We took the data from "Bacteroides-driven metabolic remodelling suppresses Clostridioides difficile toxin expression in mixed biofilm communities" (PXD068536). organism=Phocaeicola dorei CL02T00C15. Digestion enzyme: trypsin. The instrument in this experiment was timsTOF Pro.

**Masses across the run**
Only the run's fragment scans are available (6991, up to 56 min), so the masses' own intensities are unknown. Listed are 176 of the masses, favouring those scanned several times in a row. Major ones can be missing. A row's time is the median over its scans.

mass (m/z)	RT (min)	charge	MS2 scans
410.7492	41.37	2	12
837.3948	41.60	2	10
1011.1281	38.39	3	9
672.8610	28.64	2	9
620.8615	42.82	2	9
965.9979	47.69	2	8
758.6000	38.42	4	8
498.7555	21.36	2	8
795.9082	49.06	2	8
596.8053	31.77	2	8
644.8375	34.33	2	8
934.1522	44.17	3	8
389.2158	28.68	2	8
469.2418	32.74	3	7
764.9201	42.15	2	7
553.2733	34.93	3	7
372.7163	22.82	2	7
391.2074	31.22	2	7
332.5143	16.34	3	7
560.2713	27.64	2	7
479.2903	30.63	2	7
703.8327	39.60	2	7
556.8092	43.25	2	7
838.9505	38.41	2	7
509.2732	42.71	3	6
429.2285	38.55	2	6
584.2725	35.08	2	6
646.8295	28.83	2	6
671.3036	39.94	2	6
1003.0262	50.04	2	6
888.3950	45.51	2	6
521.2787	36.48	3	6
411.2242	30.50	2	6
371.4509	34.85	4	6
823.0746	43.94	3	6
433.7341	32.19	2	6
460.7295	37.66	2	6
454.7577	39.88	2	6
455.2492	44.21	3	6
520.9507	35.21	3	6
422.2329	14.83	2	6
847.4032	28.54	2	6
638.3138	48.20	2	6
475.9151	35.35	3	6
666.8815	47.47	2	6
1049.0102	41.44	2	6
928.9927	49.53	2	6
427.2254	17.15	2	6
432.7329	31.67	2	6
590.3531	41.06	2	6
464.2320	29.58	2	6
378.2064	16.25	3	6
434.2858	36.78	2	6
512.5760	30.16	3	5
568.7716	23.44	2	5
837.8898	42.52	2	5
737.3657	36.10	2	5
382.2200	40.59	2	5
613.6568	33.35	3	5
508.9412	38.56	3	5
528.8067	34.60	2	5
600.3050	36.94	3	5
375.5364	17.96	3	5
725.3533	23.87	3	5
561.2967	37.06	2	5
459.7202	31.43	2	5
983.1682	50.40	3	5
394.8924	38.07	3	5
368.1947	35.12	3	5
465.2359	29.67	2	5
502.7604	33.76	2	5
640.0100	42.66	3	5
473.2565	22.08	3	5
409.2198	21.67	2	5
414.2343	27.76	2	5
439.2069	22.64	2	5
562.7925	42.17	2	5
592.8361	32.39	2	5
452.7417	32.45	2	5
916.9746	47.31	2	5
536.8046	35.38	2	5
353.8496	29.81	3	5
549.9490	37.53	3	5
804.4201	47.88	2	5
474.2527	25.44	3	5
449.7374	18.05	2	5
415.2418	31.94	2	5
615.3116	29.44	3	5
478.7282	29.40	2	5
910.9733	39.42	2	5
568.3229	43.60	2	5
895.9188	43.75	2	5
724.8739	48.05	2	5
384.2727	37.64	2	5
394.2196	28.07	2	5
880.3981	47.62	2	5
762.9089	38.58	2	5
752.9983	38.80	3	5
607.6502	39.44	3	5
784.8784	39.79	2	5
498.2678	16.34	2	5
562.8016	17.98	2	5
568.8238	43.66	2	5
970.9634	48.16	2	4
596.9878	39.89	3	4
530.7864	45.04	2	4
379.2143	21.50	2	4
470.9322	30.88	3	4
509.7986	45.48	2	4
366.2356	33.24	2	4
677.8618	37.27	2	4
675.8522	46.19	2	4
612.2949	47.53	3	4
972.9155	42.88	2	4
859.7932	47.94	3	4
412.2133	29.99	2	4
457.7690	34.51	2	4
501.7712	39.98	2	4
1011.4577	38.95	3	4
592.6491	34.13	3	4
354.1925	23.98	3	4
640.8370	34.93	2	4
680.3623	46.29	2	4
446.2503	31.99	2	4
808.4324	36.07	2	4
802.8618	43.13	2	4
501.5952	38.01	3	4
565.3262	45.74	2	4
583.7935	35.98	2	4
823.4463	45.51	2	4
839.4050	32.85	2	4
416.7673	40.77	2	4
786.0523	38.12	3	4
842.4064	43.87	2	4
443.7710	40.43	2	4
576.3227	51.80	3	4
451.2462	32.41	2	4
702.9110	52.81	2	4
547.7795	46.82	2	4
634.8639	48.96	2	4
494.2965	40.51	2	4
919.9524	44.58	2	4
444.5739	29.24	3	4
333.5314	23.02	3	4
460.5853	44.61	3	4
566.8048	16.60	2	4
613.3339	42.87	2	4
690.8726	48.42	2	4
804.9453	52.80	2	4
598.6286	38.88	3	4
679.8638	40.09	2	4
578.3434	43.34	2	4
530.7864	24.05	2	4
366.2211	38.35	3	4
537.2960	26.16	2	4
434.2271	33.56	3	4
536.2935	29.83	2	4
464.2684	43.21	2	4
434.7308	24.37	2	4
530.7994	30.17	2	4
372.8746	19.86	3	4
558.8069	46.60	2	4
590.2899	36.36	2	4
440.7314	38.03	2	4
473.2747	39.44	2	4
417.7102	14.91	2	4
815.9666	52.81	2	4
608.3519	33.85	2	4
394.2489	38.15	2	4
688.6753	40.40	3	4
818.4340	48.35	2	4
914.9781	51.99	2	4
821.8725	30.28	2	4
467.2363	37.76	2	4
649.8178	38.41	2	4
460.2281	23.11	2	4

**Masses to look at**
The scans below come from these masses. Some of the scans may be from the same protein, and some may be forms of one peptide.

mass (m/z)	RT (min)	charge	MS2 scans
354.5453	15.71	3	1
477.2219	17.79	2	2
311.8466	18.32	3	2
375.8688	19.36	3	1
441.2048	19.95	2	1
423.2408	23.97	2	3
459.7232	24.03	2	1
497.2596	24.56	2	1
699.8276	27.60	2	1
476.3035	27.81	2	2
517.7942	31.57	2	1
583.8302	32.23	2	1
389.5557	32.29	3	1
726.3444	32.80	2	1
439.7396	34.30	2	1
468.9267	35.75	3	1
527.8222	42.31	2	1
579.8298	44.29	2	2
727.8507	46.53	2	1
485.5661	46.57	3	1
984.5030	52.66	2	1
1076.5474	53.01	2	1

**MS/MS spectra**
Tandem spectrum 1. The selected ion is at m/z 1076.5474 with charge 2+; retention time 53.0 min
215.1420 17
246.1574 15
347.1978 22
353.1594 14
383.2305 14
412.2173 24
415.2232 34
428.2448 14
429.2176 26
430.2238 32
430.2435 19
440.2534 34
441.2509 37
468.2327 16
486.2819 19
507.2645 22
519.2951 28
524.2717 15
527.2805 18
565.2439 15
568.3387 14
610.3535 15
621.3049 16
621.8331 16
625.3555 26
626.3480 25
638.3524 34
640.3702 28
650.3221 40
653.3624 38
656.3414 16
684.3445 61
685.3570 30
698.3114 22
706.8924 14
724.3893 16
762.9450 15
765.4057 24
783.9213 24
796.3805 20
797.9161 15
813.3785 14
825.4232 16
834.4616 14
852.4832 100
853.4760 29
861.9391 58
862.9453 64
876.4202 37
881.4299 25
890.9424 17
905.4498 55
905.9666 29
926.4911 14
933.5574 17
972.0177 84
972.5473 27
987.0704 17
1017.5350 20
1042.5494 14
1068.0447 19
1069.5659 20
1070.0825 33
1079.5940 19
Best candidate: unidentified

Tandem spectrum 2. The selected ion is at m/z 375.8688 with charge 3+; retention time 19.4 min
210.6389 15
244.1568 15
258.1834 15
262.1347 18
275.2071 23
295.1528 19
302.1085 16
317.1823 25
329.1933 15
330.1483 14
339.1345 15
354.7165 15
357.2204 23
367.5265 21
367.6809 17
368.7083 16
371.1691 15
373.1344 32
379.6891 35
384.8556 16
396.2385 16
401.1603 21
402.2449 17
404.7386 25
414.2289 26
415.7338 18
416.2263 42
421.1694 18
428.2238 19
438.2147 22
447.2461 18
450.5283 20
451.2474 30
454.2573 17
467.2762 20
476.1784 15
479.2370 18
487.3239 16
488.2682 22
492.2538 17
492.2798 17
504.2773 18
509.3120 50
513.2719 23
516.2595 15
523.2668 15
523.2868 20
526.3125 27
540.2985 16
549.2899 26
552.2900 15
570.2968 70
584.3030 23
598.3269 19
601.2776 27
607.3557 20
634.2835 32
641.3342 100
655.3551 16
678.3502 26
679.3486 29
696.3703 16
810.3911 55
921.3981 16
Best candidate: no reliable match

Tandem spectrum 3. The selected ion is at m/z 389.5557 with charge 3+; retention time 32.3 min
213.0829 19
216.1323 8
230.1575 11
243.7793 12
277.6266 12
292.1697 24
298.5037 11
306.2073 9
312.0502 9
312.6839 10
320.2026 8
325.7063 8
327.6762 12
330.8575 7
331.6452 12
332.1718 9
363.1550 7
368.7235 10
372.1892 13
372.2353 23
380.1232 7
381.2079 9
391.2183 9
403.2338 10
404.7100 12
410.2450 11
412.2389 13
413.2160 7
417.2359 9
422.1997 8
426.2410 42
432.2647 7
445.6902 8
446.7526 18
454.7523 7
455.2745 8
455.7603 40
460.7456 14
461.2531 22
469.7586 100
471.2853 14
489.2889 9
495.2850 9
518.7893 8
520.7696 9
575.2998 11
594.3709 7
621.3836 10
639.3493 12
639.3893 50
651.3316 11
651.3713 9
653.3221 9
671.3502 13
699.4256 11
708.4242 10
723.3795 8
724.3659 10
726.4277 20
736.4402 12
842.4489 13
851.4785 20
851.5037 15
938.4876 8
Best candidate: IDTTPLITHR
Estimated confidence: 60%
Annotation:
ion	m/z
y5++	320.2026
y6++	368.7235
y7-H2O++	410.2450
y8-NH3++	461.2531
y5-H2O+	621.3836
y5+	639.3893
y6+	736.4402

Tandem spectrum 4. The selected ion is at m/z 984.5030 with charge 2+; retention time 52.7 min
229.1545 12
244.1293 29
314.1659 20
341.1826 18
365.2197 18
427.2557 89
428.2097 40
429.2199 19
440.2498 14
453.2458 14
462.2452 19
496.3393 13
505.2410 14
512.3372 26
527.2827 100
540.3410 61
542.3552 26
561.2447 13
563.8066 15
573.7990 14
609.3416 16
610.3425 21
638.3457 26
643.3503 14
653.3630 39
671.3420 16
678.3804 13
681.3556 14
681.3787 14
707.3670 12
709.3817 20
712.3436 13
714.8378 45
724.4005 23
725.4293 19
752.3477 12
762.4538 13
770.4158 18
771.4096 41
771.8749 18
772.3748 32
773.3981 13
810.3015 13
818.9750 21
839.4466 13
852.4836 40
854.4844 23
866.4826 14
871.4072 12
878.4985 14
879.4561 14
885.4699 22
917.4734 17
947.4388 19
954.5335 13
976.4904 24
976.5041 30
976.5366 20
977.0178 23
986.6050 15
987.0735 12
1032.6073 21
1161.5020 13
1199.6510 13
Best candidate: AEIILPGLFETSYQGDSK
Estimated confidence: 60%
Annotation:
ion	m/z
b4+	427.2557
b5+	540.3410
y13++	714.8378
y10+	1161.5020

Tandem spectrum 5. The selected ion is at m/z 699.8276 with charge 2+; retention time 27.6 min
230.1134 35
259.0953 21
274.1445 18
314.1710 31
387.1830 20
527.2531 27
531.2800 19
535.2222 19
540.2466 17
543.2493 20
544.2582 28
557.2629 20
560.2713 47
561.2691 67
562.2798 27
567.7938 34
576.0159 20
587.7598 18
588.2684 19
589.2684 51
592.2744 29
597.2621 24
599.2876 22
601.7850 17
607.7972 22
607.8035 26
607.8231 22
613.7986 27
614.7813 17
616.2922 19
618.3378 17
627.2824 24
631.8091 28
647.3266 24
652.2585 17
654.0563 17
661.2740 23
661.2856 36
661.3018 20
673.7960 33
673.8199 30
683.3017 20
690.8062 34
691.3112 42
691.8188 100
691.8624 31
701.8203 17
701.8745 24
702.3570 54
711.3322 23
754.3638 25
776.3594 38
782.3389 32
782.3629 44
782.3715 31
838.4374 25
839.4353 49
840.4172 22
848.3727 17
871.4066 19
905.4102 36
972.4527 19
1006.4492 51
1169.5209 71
Best candidate: TQYTEEELEEK
Estimated confidence: 90%
Annotation:
ion	m/z
b2+	230.1134
y3-H2O+	387.1830
y5+	647.3266
p-H2O++	690.8062
p-NH3++	691.3112
y6+	776.3594
y7+	905.4102
y8+	1006.4492
y9+	1169.5209

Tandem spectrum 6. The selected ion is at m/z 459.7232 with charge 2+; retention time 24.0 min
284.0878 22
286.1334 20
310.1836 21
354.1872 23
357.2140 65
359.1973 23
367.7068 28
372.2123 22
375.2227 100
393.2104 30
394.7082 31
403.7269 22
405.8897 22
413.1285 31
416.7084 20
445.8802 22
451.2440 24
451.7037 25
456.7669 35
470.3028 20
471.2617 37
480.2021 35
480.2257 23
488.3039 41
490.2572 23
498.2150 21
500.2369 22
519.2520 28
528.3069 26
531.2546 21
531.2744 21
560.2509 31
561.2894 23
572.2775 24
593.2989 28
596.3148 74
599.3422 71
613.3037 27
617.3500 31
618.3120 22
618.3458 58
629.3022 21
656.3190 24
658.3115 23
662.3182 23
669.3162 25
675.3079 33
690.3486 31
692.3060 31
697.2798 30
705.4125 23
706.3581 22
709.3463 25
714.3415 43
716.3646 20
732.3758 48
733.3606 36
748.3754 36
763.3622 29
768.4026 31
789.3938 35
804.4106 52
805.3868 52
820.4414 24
Best candidate: EGDEIEVK
Estimated confidence: 99%
Annotation:
ion	m/z
b3-H2O+	284.0878
y3-H2O+	357.2140
y3+	375.2227
b4-H2O+	413.1285
y4-H2O+	470.3028
y4+	488.3039
y5-H2O+	599.3422
y5+	617.3500
y6+	732.3758
y7+	789.3938

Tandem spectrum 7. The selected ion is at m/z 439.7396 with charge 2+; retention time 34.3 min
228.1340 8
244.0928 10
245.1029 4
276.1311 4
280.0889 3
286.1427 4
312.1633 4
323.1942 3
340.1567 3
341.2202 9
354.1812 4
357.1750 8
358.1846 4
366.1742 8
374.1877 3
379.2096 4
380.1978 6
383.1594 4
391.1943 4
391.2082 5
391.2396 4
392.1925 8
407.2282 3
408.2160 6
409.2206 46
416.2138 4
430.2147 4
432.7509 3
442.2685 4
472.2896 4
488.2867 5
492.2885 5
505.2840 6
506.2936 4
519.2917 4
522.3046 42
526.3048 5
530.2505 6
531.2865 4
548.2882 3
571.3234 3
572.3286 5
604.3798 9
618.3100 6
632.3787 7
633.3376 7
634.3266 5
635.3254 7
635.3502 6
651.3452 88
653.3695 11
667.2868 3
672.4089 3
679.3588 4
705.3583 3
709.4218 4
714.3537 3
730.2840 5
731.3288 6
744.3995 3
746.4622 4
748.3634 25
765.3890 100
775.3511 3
Best candidate: INELFSR
Estimated confidence: 99%
Annotation:
ion	m/z
b2+	228.1340
internal-NE	244.0928
b3+	357.1750
y6-H2O++	374.1877
y3-H2O+	391.2082
y3-NH3+	392.1925
y3+	409.2206
y4+	522.3046
y5-H2O+	633.3376
y5-NH3+	634.3266
y5+	651.3452
y6-NH3+	748.3634
y6+	765.3890

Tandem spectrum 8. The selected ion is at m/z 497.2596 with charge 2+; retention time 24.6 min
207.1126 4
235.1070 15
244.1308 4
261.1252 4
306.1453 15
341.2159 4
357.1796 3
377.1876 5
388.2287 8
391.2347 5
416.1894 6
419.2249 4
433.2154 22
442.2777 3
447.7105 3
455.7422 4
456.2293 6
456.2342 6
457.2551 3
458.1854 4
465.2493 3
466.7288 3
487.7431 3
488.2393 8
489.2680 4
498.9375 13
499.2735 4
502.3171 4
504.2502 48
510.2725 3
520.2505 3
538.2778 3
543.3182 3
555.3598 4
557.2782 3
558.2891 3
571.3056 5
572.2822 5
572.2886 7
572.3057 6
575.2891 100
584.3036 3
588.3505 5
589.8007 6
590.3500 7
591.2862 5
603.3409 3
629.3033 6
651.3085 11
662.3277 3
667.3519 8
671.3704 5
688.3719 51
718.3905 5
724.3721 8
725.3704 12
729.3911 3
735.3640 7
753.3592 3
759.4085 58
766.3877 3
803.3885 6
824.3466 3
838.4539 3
Best candidate: AYAIAASGNR
Estimated confidence: 99%
Annotation:
ion	m/z
a2+	207.1126
b2+	235.1070
b3+	306.1453
a4+	391.2347
y4-NH3+	416.1894
b4+	419.2249
y4+	433.2154
y5+	504.2502
y6-H2O+	557.2782
y6+	575.2891
y7+	688.3719
y8+	759.4085

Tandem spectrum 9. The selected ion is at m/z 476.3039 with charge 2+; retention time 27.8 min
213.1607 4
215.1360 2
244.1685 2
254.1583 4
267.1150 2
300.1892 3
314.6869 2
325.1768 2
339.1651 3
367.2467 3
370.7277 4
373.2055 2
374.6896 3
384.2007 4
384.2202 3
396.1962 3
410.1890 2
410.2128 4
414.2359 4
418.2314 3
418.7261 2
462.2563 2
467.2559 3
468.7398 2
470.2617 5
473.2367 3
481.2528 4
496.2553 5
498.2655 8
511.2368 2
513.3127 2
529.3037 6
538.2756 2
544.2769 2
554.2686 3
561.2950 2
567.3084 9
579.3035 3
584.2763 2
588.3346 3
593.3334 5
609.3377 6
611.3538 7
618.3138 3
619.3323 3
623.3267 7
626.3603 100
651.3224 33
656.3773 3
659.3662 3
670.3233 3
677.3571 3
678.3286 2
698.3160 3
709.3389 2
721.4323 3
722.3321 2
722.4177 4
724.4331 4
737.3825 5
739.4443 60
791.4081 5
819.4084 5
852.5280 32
Best candidate: VLLPRPEK
Estimated confidence: 99%
Annotation:
ion	m/z
b2+	213.1607
internal-PR	254.1583
internal-LPR	367.2467
y3+	373.2055
y4+	529.3037
y5-NH3+	609.3377
y5+	626.3603
y6-H2O+	721.4323
y6-NH3+	722.4177
y6+	739.4443
y7+	852.5280

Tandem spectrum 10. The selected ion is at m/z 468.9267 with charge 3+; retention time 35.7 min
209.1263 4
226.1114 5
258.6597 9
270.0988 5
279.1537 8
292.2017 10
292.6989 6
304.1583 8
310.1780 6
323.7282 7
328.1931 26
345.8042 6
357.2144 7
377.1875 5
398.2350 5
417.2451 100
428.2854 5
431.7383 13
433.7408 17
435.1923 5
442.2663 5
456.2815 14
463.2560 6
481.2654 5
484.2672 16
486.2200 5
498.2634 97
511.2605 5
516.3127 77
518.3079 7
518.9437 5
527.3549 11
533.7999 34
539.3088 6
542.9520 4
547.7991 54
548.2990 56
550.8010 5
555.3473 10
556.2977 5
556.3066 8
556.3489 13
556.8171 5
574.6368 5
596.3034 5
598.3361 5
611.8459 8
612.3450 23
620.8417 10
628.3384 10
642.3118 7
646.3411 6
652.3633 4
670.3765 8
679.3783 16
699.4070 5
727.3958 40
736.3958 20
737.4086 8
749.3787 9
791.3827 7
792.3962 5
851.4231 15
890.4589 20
Best candidate: LKDVVNGYVLER
Estimated confidence: 90%
Annotation:
ion	m/z
y3++	209.1263
y4++	258.6597
y2+	304.1583
b3+	357.2144
y3+	417.2451
a4+	428.2854
internal-KDVV	442.2663
b4+	456.2815
p-NH3+++	463.2560
y4+	516.3127
a5+	527.3549
b5+	555.3473
b6-NH3+	652.3633
y5+	679.3783
y6+	736.3958

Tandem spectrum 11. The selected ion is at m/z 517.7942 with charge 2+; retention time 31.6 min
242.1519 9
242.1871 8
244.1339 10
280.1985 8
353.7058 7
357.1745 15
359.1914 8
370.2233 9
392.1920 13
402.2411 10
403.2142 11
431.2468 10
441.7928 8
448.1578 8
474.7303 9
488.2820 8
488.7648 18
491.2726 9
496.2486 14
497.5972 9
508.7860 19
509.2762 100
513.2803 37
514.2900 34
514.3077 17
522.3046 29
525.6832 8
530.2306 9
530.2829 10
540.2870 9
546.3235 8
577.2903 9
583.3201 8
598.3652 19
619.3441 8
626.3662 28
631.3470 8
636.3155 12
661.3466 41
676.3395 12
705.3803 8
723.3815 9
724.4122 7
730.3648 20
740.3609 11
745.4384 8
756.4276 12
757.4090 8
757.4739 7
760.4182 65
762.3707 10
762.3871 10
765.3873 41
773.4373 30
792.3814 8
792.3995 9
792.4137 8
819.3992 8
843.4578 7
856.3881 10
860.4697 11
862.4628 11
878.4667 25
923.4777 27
Compared with scan 7, the neutral mass is about 156.11 Da heavier. The peaks in common include that scan's y4+ and y6+. Shifted by that mass: scan 7's b3+ to 513.2803 (b4+ here).
Best candidate: RINELFSR
Estimated confidence: 99%
Annotation:
ion	m/z
y3-NH3+	392.1920
b4-NH3+	496.2486
p-H2O++	508.7860
p-NH3++	509.2762
b4+	513.2803
y4+	522.3046
b5+	626.3662
a6+	745.4384
y6+	765.3873
b6+	773.4373
b7+	860.4697
y7+	878.4667

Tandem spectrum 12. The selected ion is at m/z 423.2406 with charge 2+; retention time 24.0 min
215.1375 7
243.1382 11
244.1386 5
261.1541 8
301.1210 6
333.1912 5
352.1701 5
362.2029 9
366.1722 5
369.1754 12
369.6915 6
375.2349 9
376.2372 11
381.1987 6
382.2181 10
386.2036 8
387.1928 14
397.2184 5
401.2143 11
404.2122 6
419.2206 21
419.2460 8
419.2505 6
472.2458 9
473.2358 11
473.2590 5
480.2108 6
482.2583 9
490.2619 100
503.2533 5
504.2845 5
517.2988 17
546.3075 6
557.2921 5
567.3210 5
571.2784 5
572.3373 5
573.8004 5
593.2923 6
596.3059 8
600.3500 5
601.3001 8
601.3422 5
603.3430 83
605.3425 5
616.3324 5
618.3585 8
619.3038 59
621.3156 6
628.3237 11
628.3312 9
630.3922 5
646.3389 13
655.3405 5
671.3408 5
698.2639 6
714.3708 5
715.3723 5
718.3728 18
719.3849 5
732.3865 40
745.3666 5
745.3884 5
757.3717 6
Best candidate: IEIAGTNK
Estimated confidence: 99%
Annotation:
ion	m/z
a2+	215.1375
b2+	243.1382
y2+	261.1541
y3+	362.2029
y4-H2O+	401.2143
y4+	419.2206
y5-H2O+	472.2458
y5-NH3+	473.2358
y5+	490.2619
b6-H2O+	567.3210
y6+	603.3430
y7-H2O+	714.3708
y7-NH3+	715.3723
y7+	732.3865

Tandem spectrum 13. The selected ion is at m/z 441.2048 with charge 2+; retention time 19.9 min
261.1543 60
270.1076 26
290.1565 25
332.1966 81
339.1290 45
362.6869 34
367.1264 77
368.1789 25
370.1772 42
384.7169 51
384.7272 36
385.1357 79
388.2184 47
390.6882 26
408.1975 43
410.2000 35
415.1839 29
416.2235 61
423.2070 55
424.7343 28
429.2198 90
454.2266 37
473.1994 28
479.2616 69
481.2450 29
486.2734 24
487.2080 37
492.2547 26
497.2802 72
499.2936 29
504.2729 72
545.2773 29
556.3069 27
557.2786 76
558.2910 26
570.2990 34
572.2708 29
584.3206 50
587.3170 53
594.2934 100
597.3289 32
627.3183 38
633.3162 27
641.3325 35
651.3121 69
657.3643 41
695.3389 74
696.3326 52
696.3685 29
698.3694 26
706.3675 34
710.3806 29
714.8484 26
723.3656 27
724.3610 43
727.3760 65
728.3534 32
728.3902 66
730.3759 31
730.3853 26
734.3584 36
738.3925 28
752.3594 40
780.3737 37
Best candidate: EGTDFANK
Estimated confidence: 99%
Annotation:
ion	m/z
y2+	261.1543
b3-H2O+	270.1076
y3+	332.1966
b4-H2O+	385.1357
y4+	479.2616
y5+	594.2934
y6+	695.3389
y7-H2O+	734.3584
y7+	752.3594

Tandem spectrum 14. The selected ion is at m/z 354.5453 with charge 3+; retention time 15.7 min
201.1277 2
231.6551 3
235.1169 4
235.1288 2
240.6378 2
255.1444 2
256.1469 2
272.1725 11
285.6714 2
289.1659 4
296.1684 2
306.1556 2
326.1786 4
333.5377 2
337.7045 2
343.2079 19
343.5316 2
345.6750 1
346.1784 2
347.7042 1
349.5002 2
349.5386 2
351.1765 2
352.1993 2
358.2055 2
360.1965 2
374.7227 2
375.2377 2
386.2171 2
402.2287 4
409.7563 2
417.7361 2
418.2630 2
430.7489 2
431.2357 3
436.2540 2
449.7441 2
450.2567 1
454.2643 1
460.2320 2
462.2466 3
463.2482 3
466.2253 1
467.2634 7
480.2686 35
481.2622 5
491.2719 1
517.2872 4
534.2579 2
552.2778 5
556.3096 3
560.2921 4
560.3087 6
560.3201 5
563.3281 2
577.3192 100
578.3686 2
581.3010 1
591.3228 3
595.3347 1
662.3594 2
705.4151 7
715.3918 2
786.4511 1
Best candidate: KDLKPHAPR
Estimated confidence: 99%
Annotation:
ion	m/z
internal-PH	235.1169
y4++	240.6378
y2-NH3+	255.1444
y2+	272.1725
y5++	289.1659
internal-PHA	306.1556
y3-NH3+	326.1786
y3+	343.2079
y7++	409.7563
internal-DLKP	454.2643
y4-NH3+	463.2482
y8++	467.2634
y4+	480.2686
y5-NH3+	560.2921
y5+	577.3192
y6+	705.4151

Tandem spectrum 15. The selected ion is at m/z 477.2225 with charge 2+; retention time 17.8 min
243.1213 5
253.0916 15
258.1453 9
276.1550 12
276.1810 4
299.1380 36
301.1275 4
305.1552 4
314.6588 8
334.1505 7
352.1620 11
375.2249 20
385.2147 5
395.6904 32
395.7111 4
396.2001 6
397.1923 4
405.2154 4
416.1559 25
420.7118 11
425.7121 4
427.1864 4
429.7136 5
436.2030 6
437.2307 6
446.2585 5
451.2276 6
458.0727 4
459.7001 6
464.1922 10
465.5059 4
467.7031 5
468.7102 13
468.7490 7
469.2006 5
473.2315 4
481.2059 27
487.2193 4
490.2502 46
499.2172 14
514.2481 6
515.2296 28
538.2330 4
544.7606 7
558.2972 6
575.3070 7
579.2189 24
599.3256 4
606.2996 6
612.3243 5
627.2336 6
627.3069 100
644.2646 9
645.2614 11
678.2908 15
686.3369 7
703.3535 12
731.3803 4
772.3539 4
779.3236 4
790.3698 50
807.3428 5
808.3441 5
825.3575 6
Best candidate: YYHDVEK
Estimated confidence: 99%
Annotation:
ion	m/z
internal-HD	253.0916
y2-H2O+	258.1453
y2+	276.1550
a2+	299.1380
internal-YH	301.1275
y5-H2O++	305.1552
internal-HDV	352.1620
y3+	375.2249
y6++	395.6904
internal-YHD	416.1559
a3+	436.2030
b3+	464.1922
p-NH3++	468.7102
y4-NH3+	473.2315
internal-HDVE	481.2059
y4+	490.2502
b4+	579.2189
y5+	627.3069
b5+	678.2908
y6-H2O+	772.3539
y6+	790.3698

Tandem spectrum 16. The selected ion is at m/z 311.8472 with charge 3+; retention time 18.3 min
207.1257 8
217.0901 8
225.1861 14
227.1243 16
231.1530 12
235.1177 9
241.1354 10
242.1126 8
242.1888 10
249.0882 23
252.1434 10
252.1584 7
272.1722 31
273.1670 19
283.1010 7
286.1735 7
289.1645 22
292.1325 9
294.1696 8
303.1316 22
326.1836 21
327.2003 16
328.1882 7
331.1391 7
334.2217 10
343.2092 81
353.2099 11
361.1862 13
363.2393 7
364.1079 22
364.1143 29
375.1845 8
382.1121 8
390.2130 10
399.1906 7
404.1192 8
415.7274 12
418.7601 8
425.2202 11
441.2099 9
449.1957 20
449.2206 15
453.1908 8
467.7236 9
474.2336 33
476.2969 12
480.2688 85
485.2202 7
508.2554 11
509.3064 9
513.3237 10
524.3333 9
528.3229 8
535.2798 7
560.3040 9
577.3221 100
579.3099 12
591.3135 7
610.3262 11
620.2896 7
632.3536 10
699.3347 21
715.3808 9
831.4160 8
Compared with scan 14, this peptide measures about 128.09 Da lighter. Shared peaks include scan 14's y2+, y3+, y4+, y5+ and y5++.
Best candidate: DLKPHAPR
Estimated confidence: 99%
Annotation:
ion	m/z
y2+	272.1722
y5++	289.1645
y3-NH3+	326.1836
y3+	343.2092
y6++	353.2099
internal-LKPH	476.2969
y4+	480.2688
y5+	577.3221

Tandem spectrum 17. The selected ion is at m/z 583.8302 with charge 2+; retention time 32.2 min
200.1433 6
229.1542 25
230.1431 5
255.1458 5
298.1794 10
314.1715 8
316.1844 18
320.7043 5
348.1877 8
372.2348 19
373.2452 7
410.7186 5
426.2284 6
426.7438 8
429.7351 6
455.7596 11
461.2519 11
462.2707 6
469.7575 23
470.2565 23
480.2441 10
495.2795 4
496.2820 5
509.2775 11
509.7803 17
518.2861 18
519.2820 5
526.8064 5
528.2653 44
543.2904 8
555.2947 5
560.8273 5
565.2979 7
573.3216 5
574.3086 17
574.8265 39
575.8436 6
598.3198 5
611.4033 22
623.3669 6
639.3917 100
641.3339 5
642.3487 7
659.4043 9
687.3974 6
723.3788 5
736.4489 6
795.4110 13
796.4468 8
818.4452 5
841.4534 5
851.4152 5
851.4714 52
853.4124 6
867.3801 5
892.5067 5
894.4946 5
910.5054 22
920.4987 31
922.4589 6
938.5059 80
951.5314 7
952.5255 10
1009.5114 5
Best candidate: IDTTPLITHR
Estimated confidence: 60%
Annotation:
ion	m/z
y4-NH3+	509.2775
y9-H2O++	518.2861
b5+	528.2653
p-H2O++	574.8265
y5+	639.3917
y6+	736.4489

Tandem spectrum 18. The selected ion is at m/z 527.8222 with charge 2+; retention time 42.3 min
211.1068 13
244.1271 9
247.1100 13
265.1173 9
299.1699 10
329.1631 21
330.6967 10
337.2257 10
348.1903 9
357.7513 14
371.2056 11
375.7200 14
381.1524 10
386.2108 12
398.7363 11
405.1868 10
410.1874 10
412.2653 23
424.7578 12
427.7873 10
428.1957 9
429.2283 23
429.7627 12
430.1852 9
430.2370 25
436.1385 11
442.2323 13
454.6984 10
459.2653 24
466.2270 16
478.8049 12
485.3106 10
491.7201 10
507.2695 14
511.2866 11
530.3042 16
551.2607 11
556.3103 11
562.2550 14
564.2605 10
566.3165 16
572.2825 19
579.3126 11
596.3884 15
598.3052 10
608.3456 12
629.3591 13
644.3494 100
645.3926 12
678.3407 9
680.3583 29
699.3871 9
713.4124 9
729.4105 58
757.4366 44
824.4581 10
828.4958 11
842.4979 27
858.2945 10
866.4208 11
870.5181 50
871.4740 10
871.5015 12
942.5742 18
Best candidate: ALIINALGNR
Estimated confidence: 99%
Annotation:
ion	m/z
internal-INA	299.1699
y3-NH3+	329.1631
y4-NH3+	442.2323
y4+	459.2653
y5+	530.3042
b6+	596.3884
y6+	644.3494
y7+	757.4366
y8+	870.5181

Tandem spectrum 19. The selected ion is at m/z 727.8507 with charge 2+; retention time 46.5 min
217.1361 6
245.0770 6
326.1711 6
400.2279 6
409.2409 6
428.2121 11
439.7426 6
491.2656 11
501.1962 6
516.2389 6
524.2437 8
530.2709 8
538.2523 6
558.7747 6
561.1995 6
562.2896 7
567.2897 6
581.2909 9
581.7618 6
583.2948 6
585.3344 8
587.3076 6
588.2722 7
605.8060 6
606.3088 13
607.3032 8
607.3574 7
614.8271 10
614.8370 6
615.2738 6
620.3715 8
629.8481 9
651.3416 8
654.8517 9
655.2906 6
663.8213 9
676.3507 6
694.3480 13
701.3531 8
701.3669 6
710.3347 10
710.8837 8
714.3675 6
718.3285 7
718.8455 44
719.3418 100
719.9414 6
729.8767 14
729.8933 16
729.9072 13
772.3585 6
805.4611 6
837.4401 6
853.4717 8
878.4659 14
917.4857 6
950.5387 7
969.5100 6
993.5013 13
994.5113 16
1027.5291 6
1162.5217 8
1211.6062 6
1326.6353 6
Best candidate: QDAFDAIRDEFK
Estimated confidence: 99%
Annotation:
ion	m/z
y7++	439.7426
y4+	538.2523
y10++	606.3088
y11++	663.8213
y5+	694.3480
p-H2O++	718.8455
p-NH3++	719.3418
y7+	878.4659
y8+	993.5013
y10+	1211.6062
y11+	1326.6353

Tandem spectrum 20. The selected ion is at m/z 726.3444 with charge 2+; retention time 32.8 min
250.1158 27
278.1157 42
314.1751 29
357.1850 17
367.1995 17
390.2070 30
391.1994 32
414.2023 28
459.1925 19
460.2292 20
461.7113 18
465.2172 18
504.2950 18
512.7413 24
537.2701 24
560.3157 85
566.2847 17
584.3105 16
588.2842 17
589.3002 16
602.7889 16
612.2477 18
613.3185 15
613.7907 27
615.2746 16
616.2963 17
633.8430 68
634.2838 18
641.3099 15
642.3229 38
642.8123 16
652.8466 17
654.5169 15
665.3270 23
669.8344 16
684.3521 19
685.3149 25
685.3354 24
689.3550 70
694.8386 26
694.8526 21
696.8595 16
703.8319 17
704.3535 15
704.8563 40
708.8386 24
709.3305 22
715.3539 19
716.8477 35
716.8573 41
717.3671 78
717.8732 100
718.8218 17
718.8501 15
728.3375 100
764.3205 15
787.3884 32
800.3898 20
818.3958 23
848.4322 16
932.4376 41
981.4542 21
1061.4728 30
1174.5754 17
Best candidate: NYLENEEGLTNR
Estimated confidence: 99%
Annotation:
ion	m/z
a2+	250.1158
b2+	278.1157
y3+	390.2070
b3+	391.1994
y5+	560.3157
b5+	634.2838
y6+	689.3550
y7-H2O+	800.3898
y7+	818.3958
y8+	932.4376
y9+	1061.4728
y10+	1174.5754

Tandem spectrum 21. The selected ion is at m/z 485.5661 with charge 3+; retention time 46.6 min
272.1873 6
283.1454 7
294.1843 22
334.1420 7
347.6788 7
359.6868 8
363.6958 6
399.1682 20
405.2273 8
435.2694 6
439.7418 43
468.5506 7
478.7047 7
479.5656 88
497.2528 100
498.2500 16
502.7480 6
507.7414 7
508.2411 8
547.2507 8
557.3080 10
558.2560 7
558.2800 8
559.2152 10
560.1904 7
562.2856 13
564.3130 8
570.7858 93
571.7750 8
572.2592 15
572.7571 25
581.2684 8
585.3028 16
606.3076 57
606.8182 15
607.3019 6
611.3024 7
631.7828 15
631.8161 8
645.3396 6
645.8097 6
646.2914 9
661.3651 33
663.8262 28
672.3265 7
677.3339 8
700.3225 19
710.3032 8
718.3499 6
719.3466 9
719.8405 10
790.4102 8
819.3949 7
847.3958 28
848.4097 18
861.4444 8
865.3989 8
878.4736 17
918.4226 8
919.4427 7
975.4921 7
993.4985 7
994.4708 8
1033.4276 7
The same neutral mass as scan 19, at another charge and at about the same time. Shared peaks include that scan's y7+, y7++, y8+, y10++ and y11++.
Best candidate: QDAFDAIRDEFK
Estimated confidence: 99%
Annotation:
ion	m/z
y2+	294.1843
internal-DAF	334.1420
y5++	347.6788
y7++	439.7418
p-H2O+++	479.5656
y8++	497.2528
b9-H2O++	507.7414
b9-H2O++ iso1	508.2411
b5-H2O+	559.2152
b5-NH3+	560.1904
y9-NH3++	562.2856
y9++	570.7858
b10-H2O++	572.2592
b10-NH3++	572.7571
b10++	581.2684
y10++	606.3076
b11-NH3++	646.2914
y11++	663.8262
y5-NH3+	677.3339
y6-NH3+	790.4102
y7-NH3+	861.4444
y7+	878.4736
y8-H2O+	975.4921
y8+	993.4985

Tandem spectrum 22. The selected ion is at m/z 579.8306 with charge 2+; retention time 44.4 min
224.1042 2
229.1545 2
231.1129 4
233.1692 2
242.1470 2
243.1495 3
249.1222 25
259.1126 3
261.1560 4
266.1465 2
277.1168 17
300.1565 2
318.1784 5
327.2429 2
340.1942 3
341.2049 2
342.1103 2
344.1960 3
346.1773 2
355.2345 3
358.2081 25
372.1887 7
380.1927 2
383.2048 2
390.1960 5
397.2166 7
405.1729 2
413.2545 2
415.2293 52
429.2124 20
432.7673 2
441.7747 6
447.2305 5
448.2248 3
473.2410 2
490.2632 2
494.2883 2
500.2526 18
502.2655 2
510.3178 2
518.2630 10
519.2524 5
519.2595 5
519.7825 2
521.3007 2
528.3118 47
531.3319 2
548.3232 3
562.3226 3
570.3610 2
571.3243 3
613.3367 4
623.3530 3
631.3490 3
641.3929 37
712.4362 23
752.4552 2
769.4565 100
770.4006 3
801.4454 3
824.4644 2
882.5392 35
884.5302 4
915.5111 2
Best candidate: EFIGAIIGPGGK
Estimated confidence: 99%
Annotation:
ion	m/z
a2+	249.1222
b2-H2O+	259.1126
y3+	261.1560
b2+	277.1168
internal-FIG	318.1784
internal-IGAI	355.2345
y4+	358.2081
b3-H2O+	372.1887
b3+	390.1960
y5+	415.2293
b4-H2O+	429.2124
y10++	441.7747
b4+	447.2305
a5+	490.2632
b5-H2O+	500.2526
b5+	518.2630
y6+	528.3118
p-NH3++	571.3243
b6-H2O+	613.3367
b6+	631.3490
y7+	641.3929
y8+	712.4362
y9+	769.4565
b8+	801.4454
y10+	882.5392

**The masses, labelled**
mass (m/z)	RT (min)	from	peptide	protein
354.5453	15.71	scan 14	KDLKPHAPR	pnp
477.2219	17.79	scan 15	YYHDVEK	pnp
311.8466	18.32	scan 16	DLKPHAPR	pnp
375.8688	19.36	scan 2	unlabelled	-
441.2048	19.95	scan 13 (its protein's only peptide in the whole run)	EGTDFANK	Antitoxin (A0AB35CAN6) (rests on one peptide)
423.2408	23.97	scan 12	IEIAGTNK	pnp
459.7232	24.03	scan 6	EGDEIEVK	pnp
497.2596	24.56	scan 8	AYAIAASGNR	pnp
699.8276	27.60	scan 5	TQYTEEELEEK	pnp
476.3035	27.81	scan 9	VLLPRPEK	pnp
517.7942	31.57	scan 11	RINELFSR	ansB
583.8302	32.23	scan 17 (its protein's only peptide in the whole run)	IDTTPLITHR (uncertain)	Zn-dependent alcohol dehydrogenase (A0AA37KKQ5), if the peptide is right (rests on one peptide)
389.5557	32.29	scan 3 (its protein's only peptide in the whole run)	IDTTPLITHR (uncertain)	Zn-dependent alcohol dehydrogenase (A0AA37KKQ5), if the peptide is right (rests on one peptide)
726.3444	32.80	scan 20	NYLENEEGLTNR	Uncharacterized protein (A0A076IKV4)
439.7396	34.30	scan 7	INELFSR	ansB
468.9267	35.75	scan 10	LKDVVNGYVLER	efp
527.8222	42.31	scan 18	ALIINALGNR	aroA
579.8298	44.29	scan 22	EFIGAIIGPGGK	pnp
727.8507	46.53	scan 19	QDAFDAIRDEFK	pnp
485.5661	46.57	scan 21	QDAFDAIRDEFK	pnp
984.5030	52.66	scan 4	AEIILPGLFETSYQGDSK (uncertain)	aroA, if the peptide is right
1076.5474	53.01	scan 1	unlabelled	-

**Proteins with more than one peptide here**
- Scans 5, 6, 8, 9, 12, 14, 15, 16, 19, 21 and 22: 10 peptides of Polyribonucleotide nucleotidyltransferase (pnp, A0AA37KL73). These scans cover residues 273-282, 288-310, 317-323, 567-575, 584-595, 619-626, 693-700 and 717-724 of its 728 residues.
- Scans 7 and 11: 2 peptides of L-asparaginase 2 (ansB, A0A5C6LLM2). These scans cover residues 96-103 of its 352 residues.